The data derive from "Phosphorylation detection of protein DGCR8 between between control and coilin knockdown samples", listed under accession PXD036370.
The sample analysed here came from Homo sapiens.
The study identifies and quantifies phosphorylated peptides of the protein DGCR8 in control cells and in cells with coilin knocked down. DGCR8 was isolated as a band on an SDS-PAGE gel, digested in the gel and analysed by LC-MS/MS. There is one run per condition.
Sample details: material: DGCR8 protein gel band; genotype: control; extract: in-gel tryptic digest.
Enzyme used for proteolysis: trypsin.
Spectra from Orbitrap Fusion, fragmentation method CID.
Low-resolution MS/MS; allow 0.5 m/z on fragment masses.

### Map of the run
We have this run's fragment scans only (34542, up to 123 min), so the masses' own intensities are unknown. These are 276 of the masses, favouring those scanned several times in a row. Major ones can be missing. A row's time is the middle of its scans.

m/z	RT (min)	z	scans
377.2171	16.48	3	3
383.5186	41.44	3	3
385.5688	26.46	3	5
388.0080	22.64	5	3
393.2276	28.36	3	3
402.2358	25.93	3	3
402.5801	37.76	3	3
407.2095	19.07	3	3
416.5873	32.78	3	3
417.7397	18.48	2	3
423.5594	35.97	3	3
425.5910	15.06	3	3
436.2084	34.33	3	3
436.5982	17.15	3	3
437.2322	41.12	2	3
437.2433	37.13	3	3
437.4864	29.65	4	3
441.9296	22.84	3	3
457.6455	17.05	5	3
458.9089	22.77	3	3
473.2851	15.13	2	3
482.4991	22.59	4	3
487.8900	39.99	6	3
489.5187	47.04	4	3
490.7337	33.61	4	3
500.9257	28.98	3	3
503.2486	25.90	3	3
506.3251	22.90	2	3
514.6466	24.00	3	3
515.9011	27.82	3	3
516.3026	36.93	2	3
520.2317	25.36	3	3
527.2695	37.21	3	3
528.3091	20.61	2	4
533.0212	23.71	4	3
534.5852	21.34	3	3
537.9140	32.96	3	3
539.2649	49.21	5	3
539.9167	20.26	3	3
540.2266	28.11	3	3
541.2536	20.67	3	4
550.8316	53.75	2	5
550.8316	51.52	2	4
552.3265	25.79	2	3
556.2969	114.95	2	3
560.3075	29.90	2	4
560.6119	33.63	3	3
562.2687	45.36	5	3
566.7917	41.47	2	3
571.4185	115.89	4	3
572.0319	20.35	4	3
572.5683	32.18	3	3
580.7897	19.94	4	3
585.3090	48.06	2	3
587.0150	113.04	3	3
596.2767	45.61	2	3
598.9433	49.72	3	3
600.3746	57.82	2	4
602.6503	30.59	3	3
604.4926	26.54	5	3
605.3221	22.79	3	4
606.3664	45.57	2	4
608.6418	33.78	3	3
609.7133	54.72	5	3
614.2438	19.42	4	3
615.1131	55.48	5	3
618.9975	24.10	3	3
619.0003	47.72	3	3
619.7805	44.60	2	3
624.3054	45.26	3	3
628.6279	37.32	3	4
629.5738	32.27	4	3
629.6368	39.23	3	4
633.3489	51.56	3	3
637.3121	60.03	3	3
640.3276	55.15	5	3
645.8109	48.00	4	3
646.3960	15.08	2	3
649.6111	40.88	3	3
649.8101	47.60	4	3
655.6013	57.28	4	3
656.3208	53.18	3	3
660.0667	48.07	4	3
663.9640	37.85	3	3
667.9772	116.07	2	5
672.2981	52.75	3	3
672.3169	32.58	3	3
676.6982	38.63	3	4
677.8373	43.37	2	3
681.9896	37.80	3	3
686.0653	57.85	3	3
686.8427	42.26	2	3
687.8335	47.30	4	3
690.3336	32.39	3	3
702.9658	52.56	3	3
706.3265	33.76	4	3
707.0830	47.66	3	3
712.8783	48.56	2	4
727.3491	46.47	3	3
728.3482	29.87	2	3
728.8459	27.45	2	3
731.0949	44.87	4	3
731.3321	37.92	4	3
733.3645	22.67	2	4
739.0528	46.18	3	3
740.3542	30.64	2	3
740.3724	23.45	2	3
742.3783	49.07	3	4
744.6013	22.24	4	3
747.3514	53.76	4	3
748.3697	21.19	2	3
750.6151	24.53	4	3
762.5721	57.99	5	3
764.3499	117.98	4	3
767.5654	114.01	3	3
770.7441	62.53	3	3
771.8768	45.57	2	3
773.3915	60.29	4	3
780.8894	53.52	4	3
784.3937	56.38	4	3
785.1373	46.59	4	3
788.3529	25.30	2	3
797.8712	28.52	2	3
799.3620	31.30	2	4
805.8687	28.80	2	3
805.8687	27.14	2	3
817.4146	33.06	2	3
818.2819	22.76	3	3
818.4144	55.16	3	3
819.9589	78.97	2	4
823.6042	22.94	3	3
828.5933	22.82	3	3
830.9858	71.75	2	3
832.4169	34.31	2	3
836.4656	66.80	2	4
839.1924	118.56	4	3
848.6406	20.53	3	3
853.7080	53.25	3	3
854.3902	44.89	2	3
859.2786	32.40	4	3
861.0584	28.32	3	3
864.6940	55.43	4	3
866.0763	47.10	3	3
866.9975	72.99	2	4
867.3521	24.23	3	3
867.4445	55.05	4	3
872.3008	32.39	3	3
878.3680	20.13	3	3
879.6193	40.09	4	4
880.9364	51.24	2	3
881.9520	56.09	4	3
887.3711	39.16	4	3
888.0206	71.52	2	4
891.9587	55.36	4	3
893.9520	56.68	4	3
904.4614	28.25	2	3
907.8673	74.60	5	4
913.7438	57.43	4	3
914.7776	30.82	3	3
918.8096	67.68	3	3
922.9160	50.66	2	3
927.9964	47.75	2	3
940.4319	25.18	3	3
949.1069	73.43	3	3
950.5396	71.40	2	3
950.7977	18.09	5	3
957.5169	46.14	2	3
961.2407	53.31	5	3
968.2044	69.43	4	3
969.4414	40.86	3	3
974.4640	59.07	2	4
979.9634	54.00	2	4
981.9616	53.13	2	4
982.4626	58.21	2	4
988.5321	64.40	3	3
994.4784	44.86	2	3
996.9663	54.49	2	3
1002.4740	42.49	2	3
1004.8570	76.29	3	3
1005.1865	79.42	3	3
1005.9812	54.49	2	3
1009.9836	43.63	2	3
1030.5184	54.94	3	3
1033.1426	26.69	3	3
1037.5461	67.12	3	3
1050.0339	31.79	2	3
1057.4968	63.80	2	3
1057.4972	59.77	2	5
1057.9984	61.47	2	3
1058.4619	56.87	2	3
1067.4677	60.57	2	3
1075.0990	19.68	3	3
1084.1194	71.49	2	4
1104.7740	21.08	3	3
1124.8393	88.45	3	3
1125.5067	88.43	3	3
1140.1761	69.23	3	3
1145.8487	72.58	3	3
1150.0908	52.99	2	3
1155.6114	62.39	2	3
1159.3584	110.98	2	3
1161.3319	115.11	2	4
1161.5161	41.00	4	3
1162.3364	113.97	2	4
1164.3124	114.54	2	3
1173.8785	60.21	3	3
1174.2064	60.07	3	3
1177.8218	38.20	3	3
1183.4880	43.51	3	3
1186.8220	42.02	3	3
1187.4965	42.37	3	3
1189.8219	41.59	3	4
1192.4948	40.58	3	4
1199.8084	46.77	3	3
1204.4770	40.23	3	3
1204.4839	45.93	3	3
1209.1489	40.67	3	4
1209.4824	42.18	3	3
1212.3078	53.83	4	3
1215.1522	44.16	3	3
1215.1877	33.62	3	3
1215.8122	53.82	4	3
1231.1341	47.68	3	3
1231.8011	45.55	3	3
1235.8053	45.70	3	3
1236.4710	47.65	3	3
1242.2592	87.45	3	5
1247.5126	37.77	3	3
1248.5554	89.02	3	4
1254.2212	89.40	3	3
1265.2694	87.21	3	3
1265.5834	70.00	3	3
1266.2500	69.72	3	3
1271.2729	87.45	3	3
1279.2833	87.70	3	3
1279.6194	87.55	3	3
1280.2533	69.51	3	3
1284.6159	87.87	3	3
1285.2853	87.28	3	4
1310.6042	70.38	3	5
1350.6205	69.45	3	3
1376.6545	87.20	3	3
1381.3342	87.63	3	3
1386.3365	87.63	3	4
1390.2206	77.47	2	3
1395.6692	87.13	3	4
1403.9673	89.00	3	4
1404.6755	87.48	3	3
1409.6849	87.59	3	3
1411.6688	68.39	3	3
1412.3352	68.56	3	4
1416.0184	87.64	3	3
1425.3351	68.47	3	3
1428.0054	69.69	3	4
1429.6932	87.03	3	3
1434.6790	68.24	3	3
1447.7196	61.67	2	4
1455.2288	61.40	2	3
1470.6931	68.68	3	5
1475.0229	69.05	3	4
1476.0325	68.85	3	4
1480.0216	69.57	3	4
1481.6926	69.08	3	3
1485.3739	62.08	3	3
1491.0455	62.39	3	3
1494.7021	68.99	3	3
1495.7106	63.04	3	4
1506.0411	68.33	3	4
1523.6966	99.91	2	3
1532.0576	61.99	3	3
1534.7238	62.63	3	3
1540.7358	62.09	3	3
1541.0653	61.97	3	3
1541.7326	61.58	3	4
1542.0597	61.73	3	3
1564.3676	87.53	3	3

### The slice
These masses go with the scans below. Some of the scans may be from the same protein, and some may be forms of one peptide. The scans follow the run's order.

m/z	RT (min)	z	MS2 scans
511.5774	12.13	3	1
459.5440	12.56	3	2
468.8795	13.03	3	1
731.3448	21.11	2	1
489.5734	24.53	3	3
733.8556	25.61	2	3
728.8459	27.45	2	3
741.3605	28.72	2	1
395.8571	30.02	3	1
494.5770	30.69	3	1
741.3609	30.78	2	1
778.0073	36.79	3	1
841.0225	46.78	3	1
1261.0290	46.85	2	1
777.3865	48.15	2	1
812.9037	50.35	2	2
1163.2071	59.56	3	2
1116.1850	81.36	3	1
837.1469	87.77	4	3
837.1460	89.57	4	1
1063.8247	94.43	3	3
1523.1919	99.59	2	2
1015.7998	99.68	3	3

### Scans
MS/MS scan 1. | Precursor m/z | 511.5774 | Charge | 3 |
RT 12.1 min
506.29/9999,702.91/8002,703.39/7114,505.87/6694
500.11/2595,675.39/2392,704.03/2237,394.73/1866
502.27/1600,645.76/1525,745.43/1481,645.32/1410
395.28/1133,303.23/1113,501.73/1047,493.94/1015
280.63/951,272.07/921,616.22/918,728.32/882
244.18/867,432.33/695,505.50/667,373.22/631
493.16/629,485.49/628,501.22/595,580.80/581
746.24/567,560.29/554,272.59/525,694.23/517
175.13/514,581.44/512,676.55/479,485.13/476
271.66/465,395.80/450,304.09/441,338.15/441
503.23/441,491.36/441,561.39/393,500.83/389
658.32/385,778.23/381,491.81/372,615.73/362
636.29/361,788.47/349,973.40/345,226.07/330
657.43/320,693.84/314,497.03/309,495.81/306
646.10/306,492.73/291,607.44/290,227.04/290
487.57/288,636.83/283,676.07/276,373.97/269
Top hit: KDEENELDQEKR [99%]
Peak identities: {"y1": 175.13, "b2": 244.18, "y4²⁺": 280.63, "y2": 303.23, "y6²⁺": 394.73, "y3": 432.33, "b4": 502.27, "b4 iso1": 503.23, "p-H2O³⁺": 505.87, "y4": 560.29, "y9²⁺": 580.80, "b5": 616.22, "y10²⁺": 645.76, "y5-H2O": 657.43, "y5-NH3": 658.32, "y5": 675.39, "y11²⁺": 702.91, "b6-NH3": 728.32, "b6": 745.43, "b6 iso1": 746.24, "y6": 788.47, "b8": 973.40}

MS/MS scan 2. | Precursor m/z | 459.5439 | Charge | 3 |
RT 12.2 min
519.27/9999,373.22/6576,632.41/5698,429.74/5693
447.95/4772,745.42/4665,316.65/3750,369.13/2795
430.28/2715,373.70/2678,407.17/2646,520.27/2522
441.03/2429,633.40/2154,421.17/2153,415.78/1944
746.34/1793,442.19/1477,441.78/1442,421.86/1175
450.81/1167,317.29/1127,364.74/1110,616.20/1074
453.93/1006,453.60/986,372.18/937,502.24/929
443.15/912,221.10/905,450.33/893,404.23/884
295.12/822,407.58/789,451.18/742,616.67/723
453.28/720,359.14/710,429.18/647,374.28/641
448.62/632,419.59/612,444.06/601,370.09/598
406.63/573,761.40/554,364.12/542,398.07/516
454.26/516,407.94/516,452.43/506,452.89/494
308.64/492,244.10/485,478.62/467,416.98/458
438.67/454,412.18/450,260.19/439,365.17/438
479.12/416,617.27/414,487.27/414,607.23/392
Relative to scan 1, this peptide measures about 156.10 Da lighter. Recurring here: that scan's b2, b4 and b6. Moved by the same mass, divided by the ion's charge: scan 1's y4 to 404.23 (y3 here), y5 to 519.27 (y4 here), y6 to 632.41 (y5 here), y6²⁺ to 316.65 (y5²⁺ here).
Top hit: KDEENELDQEK [99%]
Peak identities: {"b2": 244.10, "y4²⁺": 260.19, "b5²⁺": 308.64, "y5²⁺": 316.65, "b3 or b6²⁺": 373.22, "y3": 404.23, "b7²⁺": 429.74, "p-H2O³⁺": 453.93, "b8²⁺": 487.27, "b4": 502.24, "y4": 519.27, "y4 iso1": 520.27, "b5 or b10²⁺": 616.20, "y5": 632.41, "y5 iso1": 633.40, "b6": 745.42, "b6 iso1": 746.34, "y6": 761.40}

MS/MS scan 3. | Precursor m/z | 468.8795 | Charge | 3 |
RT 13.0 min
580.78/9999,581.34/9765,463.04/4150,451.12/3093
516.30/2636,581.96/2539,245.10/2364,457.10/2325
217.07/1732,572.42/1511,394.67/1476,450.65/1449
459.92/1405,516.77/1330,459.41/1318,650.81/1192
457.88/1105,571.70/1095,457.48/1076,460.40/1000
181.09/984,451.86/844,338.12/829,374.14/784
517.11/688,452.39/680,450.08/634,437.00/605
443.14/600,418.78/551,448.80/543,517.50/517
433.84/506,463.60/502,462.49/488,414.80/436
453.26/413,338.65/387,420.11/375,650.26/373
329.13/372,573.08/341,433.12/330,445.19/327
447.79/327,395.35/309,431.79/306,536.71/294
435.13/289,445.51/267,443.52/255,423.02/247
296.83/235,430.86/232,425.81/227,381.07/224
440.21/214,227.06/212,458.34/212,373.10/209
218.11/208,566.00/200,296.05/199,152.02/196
Against scan 1, the neutral mass is about 128.09 Da lighter. Shared peaks include that scan's y6²⁺ and y9²⁺. Shifted by that mass: that scan's b4 to 374.14 (b3 here).
Top hit: DEENELDQEKR [99%]
Peak identities: {"a2": 217.07, "b2": 245.10, "y5²⁺": 338.12, "b3": 374.14, "y6²⁺": 394.67, "y7²⁺": 459.41, "p-H2O³⁺": 463.04, "y8²⁺": 516.30, "y9²⁺": 580.78}

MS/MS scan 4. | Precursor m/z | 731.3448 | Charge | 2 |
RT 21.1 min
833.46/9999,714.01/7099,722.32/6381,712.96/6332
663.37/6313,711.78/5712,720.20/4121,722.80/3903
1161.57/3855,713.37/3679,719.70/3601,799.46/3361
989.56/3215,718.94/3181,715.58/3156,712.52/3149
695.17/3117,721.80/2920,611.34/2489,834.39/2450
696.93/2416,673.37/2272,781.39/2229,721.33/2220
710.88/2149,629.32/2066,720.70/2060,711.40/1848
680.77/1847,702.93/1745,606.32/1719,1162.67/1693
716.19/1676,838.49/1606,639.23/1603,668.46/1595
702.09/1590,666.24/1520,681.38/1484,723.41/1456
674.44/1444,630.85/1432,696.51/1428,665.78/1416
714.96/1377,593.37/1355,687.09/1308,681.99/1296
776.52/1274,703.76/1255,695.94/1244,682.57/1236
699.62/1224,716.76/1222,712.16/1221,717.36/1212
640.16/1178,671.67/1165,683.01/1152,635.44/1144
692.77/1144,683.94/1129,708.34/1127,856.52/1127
Top hit: GGSVGDGVGIGGESADK [99%]
Peak identities: {"y6": 606.32, "b8-H2O": 611.34, "b8": 629.32, "y14²⁺": 630.85, "y7": 663.37, "y16²⁺": 702.93, "p-H2O²⁺": 722.32, "y8": 776.52, "b10-H2O": 781.39, "b10": 799.46, "y9": 833.46, "y9 iso1": 834.39, "b11-H2O": 838.49, "b11": 856.52, "y11": 989.56, "y13": 1161.57, "y13 iso1": 1162.67}

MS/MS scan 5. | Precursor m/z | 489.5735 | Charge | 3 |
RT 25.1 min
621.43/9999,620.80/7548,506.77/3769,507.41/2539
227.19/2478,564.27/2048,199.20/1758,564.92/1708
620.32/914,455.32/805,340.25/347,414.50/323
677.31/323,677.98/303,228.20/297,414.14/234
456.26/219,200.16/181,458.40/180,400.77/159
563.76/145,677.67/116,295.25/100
Top hit: LLIDPN(deam)C(cam)SGHSPR [95%]
Peak identities: {"a2": 199.20, "b2": 227.19, "b3": 340.25, "b4": 455.32, "b4 iso1": 456.26, "y9²⁺": 506.77, "y10²⁺": 564.27, "y11²⁺": 620.80, "y12²⁺": 677.31}

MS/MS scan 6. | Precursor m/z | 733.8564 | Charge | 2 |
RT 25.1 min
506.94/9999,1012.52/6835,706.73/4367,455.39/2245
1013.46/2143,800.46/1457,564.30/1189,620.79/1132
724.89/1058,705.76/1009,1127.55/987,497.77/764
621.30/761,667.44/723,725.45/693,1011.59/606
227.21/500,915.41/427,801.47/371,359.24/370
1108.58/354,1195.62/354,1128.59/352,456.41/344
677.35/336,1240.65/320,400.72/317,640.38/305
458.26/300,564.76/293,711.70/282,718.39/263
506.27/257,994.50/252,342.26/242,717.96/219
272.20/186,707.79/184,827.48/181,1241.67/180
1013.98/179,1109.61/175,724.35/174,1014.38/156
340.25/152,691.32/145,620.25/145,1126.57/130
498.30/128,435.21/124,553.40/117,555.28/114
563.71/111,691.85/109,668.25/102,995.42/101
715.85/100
Same neutral mass as scan 5, in a different charge state and at about the same time. Shared peaks include that scan's b2, b4, y9²⁺, y10²⁺, y11²⁺ and y12²⁺.
Top hit: LLIDPN(deam)C(cam)SGHSPR [99%]
Peak identities: {"b2": 227.21, "y2": 272.20, "y3-NH3": 342.26, "y3": 359.24, "y7²⁺": 400.72, "b4": 455.39, "b4 iso1": 456.41, "y8²⁺": 458.26, "y9-H2O²⁺": 497.77, "y9²⁺": 506.94, "y5": 553.40, "y10²⁺": 564.30, "y11²⁺": 620.79, "y6": 640.38, "b6": 667.44, "b6 iso1": 668.25, "y12²⁺": 677.35, "p-H2O²⁺": 724.89, "y7": 800.46, "y7 iso1": 801.47, "b7": 827.48, "y8": 915.41, "y9-H2O": 994.50, "y9": 1012.52, "y9 iso1": 1013.46, "b10": 1108.58, "y10": 1127.55, "y10 iso1": 1128.59, "b11": 1195.62, "y11": 1240.65, "y11 iso1": 1241.67}

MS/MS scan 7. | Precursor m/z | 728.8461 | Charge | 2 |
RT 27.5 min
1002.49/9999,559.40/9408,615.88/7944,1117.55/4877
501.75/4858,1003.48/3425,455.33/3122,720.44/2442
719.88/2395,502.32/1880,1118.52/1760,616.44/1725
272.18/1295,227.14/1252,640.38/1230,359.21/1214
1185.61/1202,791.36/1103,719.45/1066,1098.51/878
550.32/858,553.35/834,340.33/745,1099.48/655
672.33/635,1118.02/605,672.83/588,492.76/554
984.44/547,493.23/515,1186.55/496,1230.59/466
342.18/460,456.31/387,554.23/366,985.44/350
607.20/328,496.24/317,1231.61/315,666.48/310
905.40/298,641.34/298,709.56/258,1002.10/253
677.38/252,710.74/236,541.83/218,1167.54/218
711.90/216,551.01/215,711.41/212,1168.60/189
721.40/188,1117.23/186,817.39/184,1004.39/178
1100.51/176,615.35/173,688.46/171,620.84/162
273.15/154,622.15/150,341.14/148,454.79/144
Relative to scan 6, this peptide measures about 10.02 Da lighter. Recurring here: that scan's b2, b4, y2, y3, y5 and y6. Shifted by that mass: that scan's b7 to 817.39, b10 to 1098.51, b11 to 1185.61, y8 to 905.40, y9 to 1002.49.
Top hit: LLIDPNC(triox)SGHSPR [90%]
Peak identities: {"b2": 227.14, "y2": 272.18, "b3": 340.33, "y3-NH3": 342.18, "y3": 359.21, "b4": 455.33, "b4 iso1": 456.31, "y9-H2O²⁺": 492.76, "y4": 496.24, "y9²⁺": 501.75, "y5": 553.35, "y5 iso1": 554.23, "y10²⁺": 559.40, "y11²⁺": 615.88, "y6": 640.38, "y6 iso1": 641.34, "b6": 666.48, "y12²⁺": 672.33, "p-H2O²⁺": 719.88, "y7": 791.36, "b7": 817.39, "y8": 905.40, "y9-H2O": 984.44, "y9": 1002.49, "y9 iso1": 1003.48, "b10": 1098.51, "y10": 1117.55, "b11-H2O": 1167.54, "b11": 1185.61, "b11 iso1": 1186.55, "y11": 1230.59, "y11 iso1": 1231.61}

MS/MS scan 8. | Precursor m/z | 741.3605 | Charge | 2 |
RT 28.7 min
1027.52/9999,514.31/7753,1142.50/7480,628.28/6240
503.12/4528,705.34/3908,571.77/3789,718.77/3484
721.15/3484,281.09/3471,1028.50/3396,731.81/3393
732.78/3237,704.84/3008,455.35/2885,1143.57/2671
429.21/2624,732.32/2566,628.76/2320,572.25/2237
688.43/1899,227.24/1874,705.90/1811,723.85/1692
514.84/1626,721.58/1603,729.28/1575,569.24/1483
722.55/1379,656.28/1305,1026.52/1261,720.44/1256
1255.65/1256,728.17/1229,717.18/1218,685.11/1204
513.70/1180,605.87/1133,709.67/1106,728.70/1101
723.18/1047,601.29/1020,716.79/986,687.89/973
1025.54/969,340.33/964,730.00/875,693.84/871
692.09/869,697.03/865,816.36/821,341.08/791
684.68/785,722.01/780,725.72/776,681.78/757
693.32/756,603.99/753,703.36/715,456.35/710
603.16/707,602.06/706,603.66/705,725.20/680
Compared with scan 5, this peptide measures about 15.01 Da heavier. Recurring here: that scan's b2, b3 and b4. Shifted by that mass, divided by the ion's charge: that scan's y9²⁺ to 514.31, y10²⁺ to 571.77, y11²⁺ to 628.28, y12²⁺ to 685.11.
Top hit: LLIDPNC(cam)SGH(ox)SPR [65%] or LLIDPNC(cam)SGHSP(ox)R [5%]
Peak identities, assuming the first: {"b2": 227.24, "b3": 340.33, "b4": 455.35, "b4 iso1": 456.35, "y9²⁺": 514.31, "y5": 569.24, "y10²⁺": 571.77, "b11²⁺": 605.87, "y11²⁺": 628.28, "y6": 656.28, "y12²⁺": 685.11, "p-H2O²⁺": 732.32, "y7": 816.36, "y9": 1027.52, "y9 iso1": 1028.50, "y10": 1142.50, "y10 iso1": 1143.57, "y11": 1255.65}

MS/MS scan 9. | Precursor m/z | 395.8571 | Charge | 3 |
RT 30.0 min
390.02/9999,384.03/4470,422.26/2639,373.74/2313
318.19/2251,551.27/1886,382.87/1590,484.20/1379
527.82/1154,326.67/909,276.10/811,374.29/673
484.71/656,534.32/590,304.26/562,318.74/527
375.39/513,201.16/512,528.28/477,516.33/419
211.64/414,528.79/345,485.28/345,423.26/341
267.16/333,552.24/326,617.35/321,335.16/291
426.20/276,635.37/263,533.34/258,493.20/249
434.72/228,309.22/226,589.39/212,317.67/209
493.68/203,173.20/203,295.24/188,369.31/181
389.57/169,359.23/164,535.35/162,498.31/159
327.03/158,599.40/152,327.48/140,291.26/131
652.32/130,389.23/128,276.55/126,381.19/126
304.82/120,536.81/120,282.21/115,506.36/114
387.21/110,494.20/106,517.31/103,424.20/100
Top hit: ISVSFTESC(cam)R [99%]
Peak identities: {"a2": 173.20, "b2": 201.16, "y4²⁺": 276.10, "y5²⁺": 326.67, "y2": 335.16, "b7-H2O²⁺": 373.74, "b7²⁺": 382.87, "p-H2O³⁺": 390.02, "y3": 422.26, "y3 iso1": 423.26, "y8-H2O²⁺": 484.20, "y9-H2O²⁺": 527.82, "y4-H2O": 533.34, "y4": 551.27, "y4 iso1": 552.24, "b6": 635.37}

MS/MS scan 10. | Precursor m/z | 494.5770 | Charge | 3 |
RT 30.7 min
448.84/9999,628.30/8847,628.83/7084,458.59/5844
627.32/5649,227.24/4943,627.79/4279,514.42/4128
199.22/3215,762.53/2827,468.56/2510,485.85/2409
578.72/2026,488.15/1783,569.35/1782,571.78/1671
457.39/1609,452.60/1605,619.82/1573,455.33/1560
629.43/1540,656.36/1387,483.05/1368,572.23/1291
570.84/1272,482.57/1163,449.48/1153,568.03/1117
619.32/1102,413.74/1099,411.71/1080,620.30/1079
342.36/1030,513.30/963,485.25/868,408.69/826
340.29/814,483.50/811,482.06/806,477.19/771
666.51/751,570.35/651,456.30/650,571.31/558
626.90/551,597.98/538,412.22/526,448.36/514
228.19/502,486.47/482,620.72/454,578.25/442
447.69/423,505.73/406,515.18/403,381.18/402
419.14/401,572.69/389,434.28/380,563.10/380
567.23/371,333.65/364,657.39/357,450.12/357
Relative to scan 5, the neutral mass is about 15.01 Da heavier. Shared peaks include that scan's b2, b3 and b4. Moved by the same mass, divided by the ion's charge: that scan's y9²⁺ to 514.42, y10²⁺ to 571.78, y11²⁺ to 628.30.
Top hit: LLIDPNC(cam)SGH(ox)SPR [55%] or LLIDPNC(cam)SGHSP(ox)R [15%]
Peak identities, assuming the first: {"a2": 199.22, "b2": 227.24, "b3": 340.29, "y7²⁺": 408.69, "b7²⁺": 413.74, "b4": 455.33, "b4 iso1": 456.30, "b9²⁺": 485.85, "y9²⁺": 514.42, "y5": 569.35, "y5 iso1": 570.35, "y10²⁺": 571.78, "y11²⁺": 628.30, "y6": 656.36, "y6 iso1": 657.39, "b6": 666.51}

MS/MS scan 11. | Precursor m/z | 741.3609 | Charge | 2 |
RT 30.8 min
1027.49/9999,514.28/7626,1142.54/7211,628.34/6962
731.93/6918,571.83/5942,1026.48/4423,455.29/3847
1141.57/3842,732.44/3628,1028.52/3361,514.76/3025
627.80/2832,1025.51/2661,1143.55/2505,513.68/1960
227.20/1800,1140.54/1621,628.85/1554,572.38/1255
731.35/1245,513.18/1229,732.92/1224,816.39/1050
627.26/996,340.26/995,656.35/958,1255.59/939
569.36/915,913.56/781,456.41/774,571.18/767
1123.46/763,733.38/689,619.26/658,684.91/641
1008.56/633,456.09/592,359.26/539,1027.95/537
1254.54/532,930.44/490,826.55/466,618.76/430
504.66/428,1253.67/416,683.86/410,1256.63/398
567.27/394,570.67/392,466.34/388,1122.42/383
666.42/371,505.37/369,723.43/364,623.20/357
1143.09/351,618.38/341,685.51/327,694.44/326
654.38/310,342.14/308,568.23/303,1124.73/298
Against scan 5, this peptide measures about 15.01 Da heavier. The peaks in common include scan 5's b2, b3 and b4. Moved by the same mass, divided by the ion's charge: scan 5's y9²⁺ to 514.28, y10²⁺ to 571.83, y11²⁺ to 628.34, y12²⁺ to 684.91.
Top hit: LLIDPNC(cam)SGH(ox)SPR [75%]
Peak identities: {"b2": 227.20, "b3": 340.26, "y3-NH3": 342.14, "y3": 359.26, "b4": 455.29, "b4 iso1": 456.09, "y9²⁺": 514.28, "y5": 569.36, "y10²⁺": 571.83, "y11²⁺": 628.34, "y6": 656.35, "b6": 666.42, "y12²⁺": 684.91, "p-H2O²⁺": 731.93, "y7": 816.39, "b7": 826.55, "b8": 913.56, "y8": 930.44, "y9": 1027.49, "b10": 1123.46, "y10": 1142.54, "y11": 1255.59, "y11 iso1": 1256.63}

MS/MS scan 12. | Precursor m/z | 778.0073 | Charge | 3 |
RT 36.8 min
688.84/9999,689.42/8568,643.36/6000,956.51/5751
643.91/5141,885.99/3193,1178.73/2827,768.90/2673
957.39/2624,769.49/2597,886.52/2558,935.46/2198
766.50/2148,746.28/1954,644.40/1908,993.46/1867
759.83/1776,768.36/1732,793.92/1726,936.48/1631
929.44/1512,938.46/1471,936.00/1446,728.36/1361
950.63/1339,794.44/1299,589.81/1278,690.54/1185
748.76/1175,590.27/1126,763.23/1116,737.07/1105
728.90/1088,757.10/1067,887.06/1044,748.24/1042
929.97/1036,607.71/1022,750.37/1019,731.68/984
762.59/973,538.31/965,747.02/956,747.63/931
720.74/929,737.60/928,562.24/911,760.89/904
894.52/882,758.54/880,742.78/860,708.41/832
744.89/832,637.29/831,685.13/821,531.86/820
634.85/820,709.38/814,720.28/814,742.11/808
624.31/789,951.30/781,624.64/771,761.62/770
Top hit: ETDESPSPLPC(cam)GPAGEAVM(ox)ESR [99%]
Peak identities: {"y4": 538.31, "b5": 562.24, "y5": 637.29, "y13²⁺": 688.84, "y6": 708.41, "b7": 746.28, "b15²⁺": 748.24, "y15²⁺": 793.92, "y17²⁺": 885.99, "y8": 894.52, "y18²⁺": 929.44, "b9": 956.51, "b9 iso1": 957.39}

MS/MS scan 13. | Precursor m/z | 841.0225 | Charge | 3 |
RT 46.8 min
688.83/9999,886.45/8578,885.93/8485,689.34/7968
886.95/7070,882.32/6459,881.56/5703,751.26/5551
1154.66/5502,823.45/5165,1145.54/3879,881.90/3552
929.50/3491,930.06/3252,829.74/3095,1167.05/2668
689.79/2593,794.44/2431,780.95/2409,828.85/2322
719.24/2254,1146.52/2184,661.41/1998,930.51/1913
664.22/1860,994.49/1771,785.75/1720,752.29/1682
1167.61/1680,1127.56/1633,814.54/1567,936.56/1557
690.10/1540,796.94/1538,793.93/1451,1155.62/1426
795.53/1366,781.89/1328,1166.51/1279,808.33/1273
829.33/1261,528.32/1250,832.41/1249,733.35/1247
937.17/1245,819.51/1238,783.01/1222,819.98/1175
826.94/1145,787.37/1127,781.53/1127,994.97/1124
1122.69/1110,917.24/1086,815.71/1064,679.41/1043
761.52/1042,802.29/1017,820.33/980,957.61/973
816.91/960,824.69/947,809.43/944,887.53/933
Against scan 12, the neutral mass is about 189.05 Da heavier. Recurring here: that scan's y13²⁺, y15²⁺, y17²⁺ and y18²⁺. Shifted by that mass: that scan's b5 to 751.26 (b6 here), b9 to 1145.54 (b10 here).
Top hit: (ac)-M(ox)ETDESPSPLPC(cam)GPAGEAVM(ox)ESR [60%]
Peak identities: {"b5": 664.22, "y13²⁺": 688.83, "b6": 751.26, "b6 iso1": 752.29, "y15²⁺": 793.93, "b15²⁺": 814.54, "y17²⁺": 885.93, "y18²⁺": 929.50, "b10-H2O": 1127.56, "b10": 1145.54, "b10 iso1": 1146.52, "y22²⁺": 1166.51}

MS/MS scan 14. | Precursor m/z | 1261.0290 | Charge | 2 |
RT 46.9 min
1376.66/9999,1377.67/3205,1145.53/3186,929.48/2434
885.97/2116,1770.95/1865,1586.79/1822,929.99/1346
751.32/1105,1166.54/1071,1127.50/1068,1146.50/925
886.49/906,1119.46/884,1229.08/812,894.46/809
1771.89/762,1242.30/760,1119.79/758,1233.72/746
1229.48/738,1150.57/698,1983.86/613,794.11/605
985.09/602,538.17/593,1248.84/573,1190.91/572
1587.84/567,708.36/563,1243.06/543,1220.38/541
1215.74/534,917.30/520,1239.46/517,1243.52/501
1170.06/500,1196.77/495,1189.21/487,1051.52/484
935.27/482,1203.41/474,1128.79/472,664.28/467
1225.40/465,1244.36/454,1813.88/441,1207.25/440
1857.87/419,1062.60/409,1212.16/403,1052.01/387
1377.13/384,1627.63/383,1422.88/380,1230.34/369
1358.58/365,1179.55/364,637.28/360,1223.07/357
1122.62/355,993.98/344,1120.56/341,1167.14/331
Relative to scan 12, this peptide measures about 189.04 Da heavier. Recurring here: that scan's y4, y5, y6, y8, y15²⁺, y17²⁺ and y18²⁺. Shifted by that mass: that scan's b5 to 751.32 (b6 here), b7 to 935.27 (b8 here), b9 to 1145.53 (b10 here).
Top hit: (ac)-M(ox)ETDESPSPLPC(cam)GPAGEAVM(ox)ESR [99%]
Peak identities: {"y4": 538.17, "y5": 637.28, "b5": 664.28, "y6": 708.36, "b6": 751.32, "y15²⁺": 794.11, "y17²⁺": 885.97, "y8": 894.46, "b8-H2O": 917.30, "y18²⁺": 929.48, "b8": 935.27, "y19²⁺": 993.98, "y20²⁺": 1051.52, "y10": 1062.60, "y11": 1119.46, "b10-H2O": 1127.50, "b10": 1145.53, "b10 iso1": 1146.50, "y22²⁺": 1166.54, "y13-H2O": 1358.58, "y13": 1376.66, "y15": 1586.79, "y15 iso1": 1587.84, "b15": 1627.63, "y17": 1770.95, "y17 iso1": 1771.89, "b17": 1813.88, "y18": 1857.87, "b19": 1983.86}

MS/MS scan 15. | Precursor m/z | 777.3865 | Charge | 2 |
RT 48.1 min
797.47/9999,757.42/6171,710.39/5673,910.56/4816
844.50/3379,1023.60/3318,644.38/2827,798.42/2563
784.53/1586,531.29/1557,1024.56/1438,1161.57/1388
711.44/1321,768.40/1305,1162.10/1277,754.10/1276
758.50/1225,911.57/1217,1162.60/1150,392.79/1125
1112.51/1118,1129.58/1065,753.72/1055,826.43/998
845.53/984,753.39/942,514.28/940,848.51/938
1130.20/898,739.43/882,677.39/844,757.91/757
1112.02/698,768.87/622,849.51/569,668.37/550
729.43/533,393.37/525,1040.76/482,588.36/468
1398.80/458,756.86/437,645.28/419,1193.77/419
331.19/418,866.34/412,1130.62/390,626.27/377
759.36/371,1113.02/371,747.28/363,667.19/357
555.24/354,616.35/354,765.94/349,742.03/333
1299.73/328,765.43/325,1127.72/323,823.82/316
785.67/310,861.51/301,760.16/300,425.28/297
Top hit: AEC(cam)GLLLSPVSGDVH [99%]
Peak identities: {"y5": 514.28, "b5": 531.29, "y12-H2O²⁺": 588.36, "a6": 616.35, "b6-H2O": 626.27, "b6": 644.38, "b6 iso1": 645.28, "y13-H2O²⁺": 668.37, "y13²⁺": 677.39, "y7": 710.39, "y7 iso1": 711.44, "a7": 729.43, "b7-H2O": 739.43, "y14²⁺": 742.03, "b7": 757.42, "p-H2O²⁺": 768.40, "y8": 797.47, "y8 iso1": 798.42, "b8-H2O": 826.43, "b8": 844.50, "b8 iso1": 845.53, "y9": 910.56, "y9 iso1": 911.57, "y10": 1023.60, "y10 iso1": 1024.56, "b11": 1127.72, "y12": 1193.77, "b13": 1299.73, "b14": 1398.80}

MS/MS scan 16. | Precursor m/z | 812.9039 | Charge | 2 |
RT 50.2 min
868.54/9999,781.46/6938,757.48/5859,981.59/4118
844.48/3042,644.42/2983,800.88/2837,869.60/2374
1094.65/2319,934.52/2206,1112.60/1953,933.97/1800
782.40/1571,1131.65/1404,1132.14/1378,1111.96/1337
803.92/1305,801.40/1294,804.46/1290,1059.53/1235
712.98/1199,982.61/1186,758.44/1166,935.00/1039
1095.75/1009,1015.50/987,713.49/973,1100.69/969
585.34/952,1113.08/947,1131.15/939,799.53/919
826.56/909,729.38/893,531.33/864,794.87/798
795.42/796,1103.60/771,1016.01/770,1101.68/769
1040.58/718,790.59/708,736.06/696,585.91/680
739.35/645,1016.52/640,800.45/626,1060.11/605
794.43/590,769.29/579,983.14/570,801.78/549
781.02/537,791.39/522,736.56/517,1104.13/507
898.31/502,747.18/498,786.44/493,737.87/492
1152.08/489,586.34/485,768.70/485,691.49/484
Compared with scan 15, this peptide measures about 71.03 Da heavier. Recurring here: scan 15's b5, b6, b7 and b8. Shifted by that mass: scan 15's y5 to 585.34 (y6 here), y7 to 781.46 (y8 here), y8 to 868.54 (y9 here), y9 to 981.59 (y10 here), y10 to 1094.65 (y11 here).
Top hit: AEC(cam)GLLLSPVSGDVHA [90%]
Peak identities: {"b5": 531.33, "y6": 585.34, "b6": 644.42, "y14²⁺": 712.98, "a7": 729.38, "b7": 757.48, "b7 iso1": 758.44, "y8": 781.46, "y8 iso1": 782.40, "p-H2O²⁺": 803.92, "b8-H2O": 826.56, "b8": 844.48, "y9": 868.54, "y9 iso1": 869.60, "y10": 981.59, "y10 iso1": 982.61, "b10": 1040.58, "y11": 1094.65, "y11 iso1": 1095.75}

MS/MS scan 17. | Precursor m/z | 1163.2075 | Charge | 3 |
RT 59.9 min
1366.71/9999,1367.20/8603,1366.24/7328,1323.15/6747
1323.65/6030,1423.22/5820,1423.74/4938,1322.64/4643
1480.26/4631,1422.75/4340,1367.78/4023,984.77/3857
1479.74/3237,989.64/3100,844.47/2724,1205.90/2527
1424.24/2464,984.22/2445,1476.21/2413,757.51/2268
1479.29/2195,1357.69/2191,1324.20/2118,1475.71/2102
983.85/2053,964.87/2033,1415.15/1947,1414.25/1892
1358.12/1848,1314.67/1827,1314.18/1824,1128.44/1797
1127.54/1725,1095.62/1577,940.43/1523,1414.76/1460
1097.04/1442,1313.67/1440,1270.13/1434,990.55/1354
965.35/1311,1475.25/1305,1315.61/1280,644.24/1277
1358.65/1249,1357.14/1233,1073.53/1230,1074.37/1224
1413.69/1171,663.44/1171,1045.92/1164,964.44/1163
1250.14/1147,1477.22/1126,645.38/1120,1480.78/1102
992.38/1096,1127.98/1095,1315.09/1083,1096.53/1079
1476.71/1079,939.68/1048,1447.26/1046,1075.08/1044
Top hit: AEC(cam)GLLLSPVSGDVH(ox)AC(cam)PFGGSVGDGVGIGGESADK [15%] or AEC(cam)GLLLSP(ox)VSGDVHAC(cam)PFGGSVGDGVGIGGESADK [15%] or AEC(cam)GLLLSPVSGDVHAC(cam)P(ox)FGGSVGDGVGIGGESADK [5%]
Peak identities, assuming the first: {"b6": 644.24, "y7": 663.44, "b7": 757.51, "b8": 844.47, "b18²⁺": 940.43, "y11": 989.64, "y11 iso1": 990.55, "y22²⁺": 1045.92, "b11": 1127.54, "b25²⁺": 1250.14, "y28²⁺": 1322.64, "y29²⁺": 1366.24, "y30²⁺": 1422.75, "y31²⁺": 1479.29}

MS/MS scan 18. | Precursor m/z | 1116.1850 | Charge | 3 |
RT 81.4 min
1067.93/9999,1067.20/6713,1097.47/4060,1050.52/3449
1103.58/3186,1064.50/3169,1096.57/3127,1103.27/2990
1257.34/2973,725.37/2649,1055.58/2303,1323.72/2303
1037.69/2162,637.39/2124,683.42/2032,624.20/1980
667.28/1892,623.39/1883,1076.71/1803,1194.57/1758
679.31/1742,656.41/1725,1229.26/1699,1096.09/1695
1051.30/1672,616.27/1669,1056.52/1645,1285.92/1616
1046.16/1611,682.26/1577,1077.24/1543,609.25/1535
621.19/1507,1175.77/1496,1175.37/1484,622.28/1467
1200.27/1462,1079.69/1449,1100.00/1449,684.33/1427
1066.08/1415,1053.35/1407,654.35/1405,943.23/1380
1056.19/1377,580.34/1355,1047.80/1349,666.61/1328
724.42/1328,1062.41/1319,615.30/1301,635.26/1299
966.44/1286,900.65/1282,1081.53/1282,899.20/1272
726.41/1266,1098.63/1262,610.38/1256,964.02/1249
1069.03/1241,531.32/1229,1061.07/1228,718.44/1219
Top hit: RVEYAVLDELEDFTDN(deam)LELDEEGAGGFTAK [40%]
Peak identities: {"y6": 580.34, "b6": 718.44, "y10": 966.44, "y11-NH3": 1064.50, "b18-H2O²⁺": 1067.93, "b18²⁺": 1077.24, "y11": 1081.53, "y12": 1194.57, "y13": 1323.72}

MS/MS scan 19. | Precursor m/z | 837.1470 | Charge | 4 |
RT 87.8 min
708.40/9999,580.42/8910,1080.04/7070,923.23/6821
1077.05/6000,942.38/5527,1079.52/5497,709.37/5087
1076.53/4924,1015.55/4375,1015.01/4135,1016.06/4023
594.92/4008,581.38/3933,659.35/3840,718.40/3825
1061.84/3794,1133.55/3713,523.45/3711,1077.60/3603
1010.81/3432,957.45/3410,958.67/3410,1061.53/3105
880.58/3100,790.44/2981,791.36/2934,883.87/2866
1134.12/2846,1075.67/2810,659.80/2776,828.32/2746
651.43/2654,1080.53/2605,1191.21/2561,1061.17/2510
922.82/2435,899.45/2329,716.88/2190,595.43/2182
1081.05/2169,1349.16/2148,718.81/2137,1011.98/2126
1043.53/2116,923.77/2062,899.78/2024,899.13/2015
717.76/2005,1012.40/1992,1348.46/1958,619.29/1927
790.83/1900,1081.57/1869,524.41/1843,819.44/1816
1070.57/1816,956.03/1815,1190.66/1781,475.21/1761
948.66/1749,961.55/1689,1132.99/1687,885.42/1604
Top hit: RVEYAVLDELEDFTDNLELDEEGAGGFTAK [99%]
Peak identities: {"y5": 523.45, "y6": 580.42, "y6 iso1": 581.38, "b10²⁺": 594.92, "b5": 619.29, "y7": 651.43, "b11²⁺": 659.35, "y8": 708.40, "y8 iso1": 709.37, "b12²⁺": 716.88, "b6": 718.40, "b13²⁺": 790.44, "y9-H2O": 819.44, "y17²⁺": 883.87, "y18²⁺": 957.45, "b17²⁺": 1012.40, "y19²⁺": 1015.01, "b9": 1075.67, "b18²⁺": 1076.53, "y20²⁺": 1079.52, "b19²⁺": 1132.99, "b20²⁺": 1190.66, "b23²⁺": 1348.46}

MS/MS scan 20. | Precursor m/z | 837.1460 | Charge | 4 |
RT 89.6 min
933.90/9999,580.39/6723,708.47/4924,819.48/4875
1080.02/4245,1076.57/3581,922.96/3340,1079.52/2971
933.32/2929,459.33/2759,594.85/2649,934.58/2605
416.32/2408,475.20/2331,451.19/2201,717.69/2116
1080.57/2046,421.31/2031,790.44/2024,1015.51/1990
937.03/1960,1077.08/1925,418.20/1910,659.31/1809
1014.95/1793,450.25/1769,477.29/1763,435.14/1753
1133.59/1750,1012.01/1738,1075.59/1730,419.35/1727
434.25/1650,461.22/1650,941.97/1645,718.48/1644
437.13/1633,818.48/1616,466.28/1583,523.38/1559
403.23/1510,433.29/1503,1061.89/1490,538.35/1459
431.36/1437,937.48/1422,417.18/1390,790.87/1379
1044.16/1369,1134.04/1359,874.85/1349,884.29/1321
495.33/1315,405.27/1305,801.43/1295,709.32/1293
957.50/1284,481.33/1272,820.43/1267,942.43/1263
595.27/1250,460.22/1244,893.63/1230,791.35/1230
Same precursor as scan 19, but 2 min later. The peaks in common include scan 19's b17²⁺, b18²⁺, y5, y6, y8, y18²⁺, y19²⁺ and y20²⁺.
Top hit: RVEYAVLDELEDFTDNLELDEEGAGGFTAK [90%]
Peak identities: {"b7²⁺": 416.32, "y4": 466.28, "y5": 523.38, "b9²⁺": 538.35, "y6": 580.39, "b10²⁺": 594.85, "b11²⁺": 659.31, "y8": 708.47, "y8 iso1": 709.32, "b13²⁺": 790.44, "y18²⁺": 957.50, "b17²⁺": 1012.01, "y19²⁺": 1014.95, "b9": 1075.59, "b18²⁺": 1076.57, "y20²⁺": 1079.52}

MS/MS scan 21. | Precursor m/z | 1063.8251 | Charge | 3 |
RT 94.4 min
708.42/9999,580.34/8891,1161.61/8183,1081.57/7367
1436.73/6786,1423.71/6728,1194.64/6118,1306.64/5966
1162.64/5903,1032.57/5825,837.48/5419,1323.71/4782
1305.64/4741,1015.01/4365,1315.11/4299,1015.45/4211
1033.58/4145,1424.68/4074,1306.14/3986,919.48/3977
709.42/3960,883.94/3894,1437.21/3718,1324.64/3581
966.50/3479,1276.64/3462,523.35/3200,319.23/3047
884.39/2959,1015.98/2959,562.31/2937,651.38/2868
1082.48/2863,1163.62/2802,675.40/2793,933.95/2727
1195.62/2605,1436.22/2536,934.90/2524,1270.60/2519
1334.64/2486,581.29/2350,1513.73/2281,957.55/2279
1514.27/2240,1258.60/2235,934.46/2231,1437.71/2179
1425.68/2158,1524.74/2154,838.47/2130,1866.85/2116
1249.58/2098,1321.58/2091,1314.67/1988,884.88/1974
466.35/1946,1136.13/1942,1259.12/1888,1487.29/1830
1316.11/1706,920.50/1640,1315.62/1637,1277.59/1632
Against scan 20, this peptide measures about 156.10 Da lighter. The peaks in common include that scan's y4, y5, y6, y8, y18²⁺ and y19²⁺. Moved by the same mass, divided by the ion's charge: scan 20's b9 to 919.48 (b8 here), b17²⁺ to 933.95 (b16²⁺ here).
Top hit: VEYAVLDELEDFTDNLELDEEGAGGFTAK [99%]
Peak identities: {"y3": 319.23, "y4": 466.35, "y5": 523.35, "b5": 562.31, "y6": 580.34, "y6 iso1": 581.29, "y7": 651.38, "b6": 675.40, "y8": 708.42, "y8 iso1": 709.42, "y9": 837.48, "y9 iso1": 838.47, "y17²⁺": 883.94, "b8": 919.48, "b8 iso1": 920.50, "b16²⁺": 933.95, "y18²⁺": 957.55, "y10": 966.50, "y19²⁺": 1015.01, "b9": 1032.57, "b9 iso1": 1033.58, "y11": 1081.57, "y11 iso1": 1082.48, "y21²⁺": 1136.13, "b10": 1161.61, "b10 iso1": 1162.64, "y12": 1194.64, "y12 iso1": 1195.62, "b11": 1276.64, "b11 iso1": 1277.59, "b23²⁺": 1305.64, "y24²⁺": 1314.67, "y13": 1323.71, "y13 iso1": 1324.64, "b12": 1423.71, "b12 iso1": 1424.68, "b26²⁺": 1436.22, "y14": 1436.73, "b13": 1524.74, "b16": 1866.85}

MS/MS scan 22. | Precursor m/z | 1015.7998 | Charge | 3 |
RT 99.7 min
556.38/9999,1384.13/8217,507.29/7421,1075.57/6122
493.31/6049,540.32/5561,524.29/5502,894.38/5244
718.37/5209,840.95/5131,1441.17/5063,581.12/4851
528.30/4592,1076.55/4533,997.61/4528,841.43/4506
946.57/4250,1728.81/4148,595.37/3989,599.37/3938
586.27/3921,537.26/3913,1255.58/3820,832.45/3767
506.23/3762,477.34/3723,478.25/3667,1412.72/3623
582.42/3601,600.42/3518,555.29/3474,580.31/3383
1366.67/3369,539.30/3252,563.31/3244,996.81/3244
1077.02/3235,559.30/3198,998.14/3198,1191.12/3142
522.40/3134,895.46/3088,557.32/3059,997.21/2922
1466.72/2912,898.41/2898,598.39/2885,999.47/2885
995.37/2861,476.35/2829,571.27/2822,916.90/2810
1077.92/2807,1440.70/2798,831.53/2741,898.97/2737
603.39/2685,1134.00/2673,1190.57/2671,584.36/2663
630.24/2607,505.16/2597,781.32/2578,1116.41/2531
Compared with scan 19, the neutral mass is about 300.18 Da lighter. The peaks in common include that scan's b6, b9 and b20²⁺.
Top hit: RVEYAVLDELEDFTDNLELDEEGAGGF [99%]
Peak identities: {"y6": 537.26, "b6": 718.37, "y8": 781.32, "b7": 831.53, "b14²⁺": 840.95, "y9": 894.38, "y9 iso1": 895.46, "b15²⁺": 898.41, "b8": 946.57, "b9": 1075.57, "b20²⁺": 1190.57, "b21²⁺": 1255.58, "b24²⁺": 1384.13, "b26²⁺": 1440.70, "y14": 1466.72, "y16": 1728.81}

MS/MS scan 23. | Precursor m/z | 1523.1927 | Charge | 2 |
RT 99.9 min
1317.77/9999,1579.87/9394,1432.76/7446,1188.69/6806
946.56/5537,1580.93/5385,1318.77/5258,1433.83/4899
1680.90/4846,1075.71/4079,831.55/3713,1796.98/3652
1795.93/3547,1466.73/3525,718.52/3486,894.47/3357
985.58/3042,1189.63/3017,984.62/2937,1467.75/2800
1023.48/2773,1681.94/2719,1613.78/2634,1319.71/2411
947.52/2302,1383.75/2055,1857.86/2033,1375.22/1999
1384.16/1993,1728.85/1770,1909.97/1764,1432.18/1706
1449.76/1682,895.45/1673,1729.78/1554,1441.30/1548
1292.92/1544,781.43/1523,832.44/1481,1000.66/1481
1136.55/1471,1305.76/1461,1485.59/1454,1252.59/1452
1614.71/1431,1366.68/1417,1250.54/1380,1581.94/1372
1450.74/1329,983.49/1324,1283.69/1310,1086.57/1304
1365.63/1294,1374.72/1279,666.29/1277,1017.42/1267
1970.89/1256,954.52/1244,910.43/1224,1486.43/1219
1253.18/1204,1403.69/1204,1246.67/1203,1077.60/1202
Same neutral mass as scan 22, at another charge and at about the same time. Shared peaks include scan 22's b7, b8, b9, b24²⁺, y8, y9, y14 and y16.
Top hit: RVEYAVLDELEDFTDNLELDEEGAGGF [99%]
Peak identities: {"y7": 666.29, "b6": 718.52, "y8": 781.43, "b7": 831.55, "b7 iso1": 832.44, "y9": 894.47, "y9 iso1": 895.45, "b8": 946.56, "b8 iso1": 947.52, "y10": 1023.48, "b9": 1075.71, "y11": 1136.55, "b10": 1188.69, "b10 iso1": 1189.63, "y12": 1250.54, "b11": 1317.77, "b11 iso1": 1318.77, "y13": 1365.63, "b24²⁺": 1383.75, "b12": 1432.76, "b12 iso1": 1433.83, "y14": 1466.73, "y14 iso1": 1467.75, "b13": 1579.87, "b13 iso1": 1580.93, "y15": 1613.78, "y15 iso1": 1614.71, "b14": 1680.90, "b14 iso1": 1681.94, "y16": 1728.85, "y16 iso1": 1729.78, "b15": 1795.93, "b15 iso1": 1796.98, "y17": 1857.86, "b16": 1909.97, "y18": 1970.89}

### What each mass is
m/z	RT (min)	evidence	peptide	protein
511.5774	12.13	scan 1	KDEENELDQEKR	DGCR8
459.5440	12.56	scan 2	KDEENELDQEK	DGCR8
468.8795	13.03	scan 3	DEENELDQEKR	DGCR8
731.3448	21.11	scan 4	GGSVGDGVGIGGESADK	DGCR8
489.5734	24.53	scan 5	LLIDPN(deam)C(cam)SGHSPR	DGCR8
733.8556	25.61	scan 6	LLIDPN(deam)C(cam)SGHSPR	DGCR8
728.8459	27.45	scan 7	LLIDPNC(triox)SGHSPR	DGCR8
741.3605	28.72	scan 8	LLIDPNC(cam)SGH(ox)SPR (uncertain)	DGCR8, if the peptide is right
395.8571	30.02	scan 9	ISVSFTESC(cam)R	DGCR8
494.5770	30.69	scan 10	LLIDPNC(cam)SGH(ox)SPR (uncertain)	DGCR8, if the peptide is right
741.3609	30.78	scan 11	LLIDPNC(cam)SGH(ox)SPR (uncertain)	DGCR8, if the peptide is right
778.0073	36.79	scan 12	ETDESPSPLPC(cam)GPAGEAVM(ox)ESR	DGCR8
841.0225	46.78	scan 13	(ac)-M(ox)ETDESPSPLPC(cam)GPAGEAVM(ox)ESR (uncertain)	DGCR8, if the peptide is right
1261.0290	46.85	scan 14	(ac)-M(ox)ETDESPSPLPC(cam)GPAGEAVM(ox)ESR	DGCR8
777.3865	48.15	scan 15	AEC(cam)GLLLSPVSGDVH	DGCR8
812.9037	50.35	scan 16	AEC(cam)GLLLSPVSGDVHA	DGCR8
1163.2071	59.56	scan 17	AEC(cam)GLLLSPVSGDVH(ox)AC(cam)PFGGSVGDGVGIGGESADK (only a guess)	DGCR8, if the peptide is right
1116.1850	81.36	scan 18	RVEYAVLDELEDFTDN(deam)LELDEEGAGGFTAK (only a guess)	DGCR8, if the peptide is right
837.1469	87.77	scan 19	RVEYAVLDELEDFTDNLELDEEGAGGFTAK	DGCR8
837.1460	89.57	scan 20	RVEYAVLDELEDFTDNLELDEEGAGGFTAK	DGCR8
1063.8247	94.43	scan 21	VEYAVLDELEDFTDNLELDEEGAGGFTAK	DGCR8
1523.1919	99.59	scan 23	RVEYAVLDELEDFTDNLELDEEGAGGF	DGCR8
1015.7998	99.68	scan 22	RVEYAVLDELEDFTDNLELDEEGAGGF	DGCR8

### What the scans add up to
- Scans 1, 2, 3, 4, 5, 6, 7, 9, 12, 14, 15, 16, 19, 20, 21, 22 and 23: 13 peptides of Microprocessor complex subunit DGCR8 (DGCR8, Q8WYQ5). These scans cover residues 1-23, 85-97, 120-129, 146-161 and 165-222 of its 773 residues. Scans 8, 10, 11, 13, 17 and 18 may belong here too.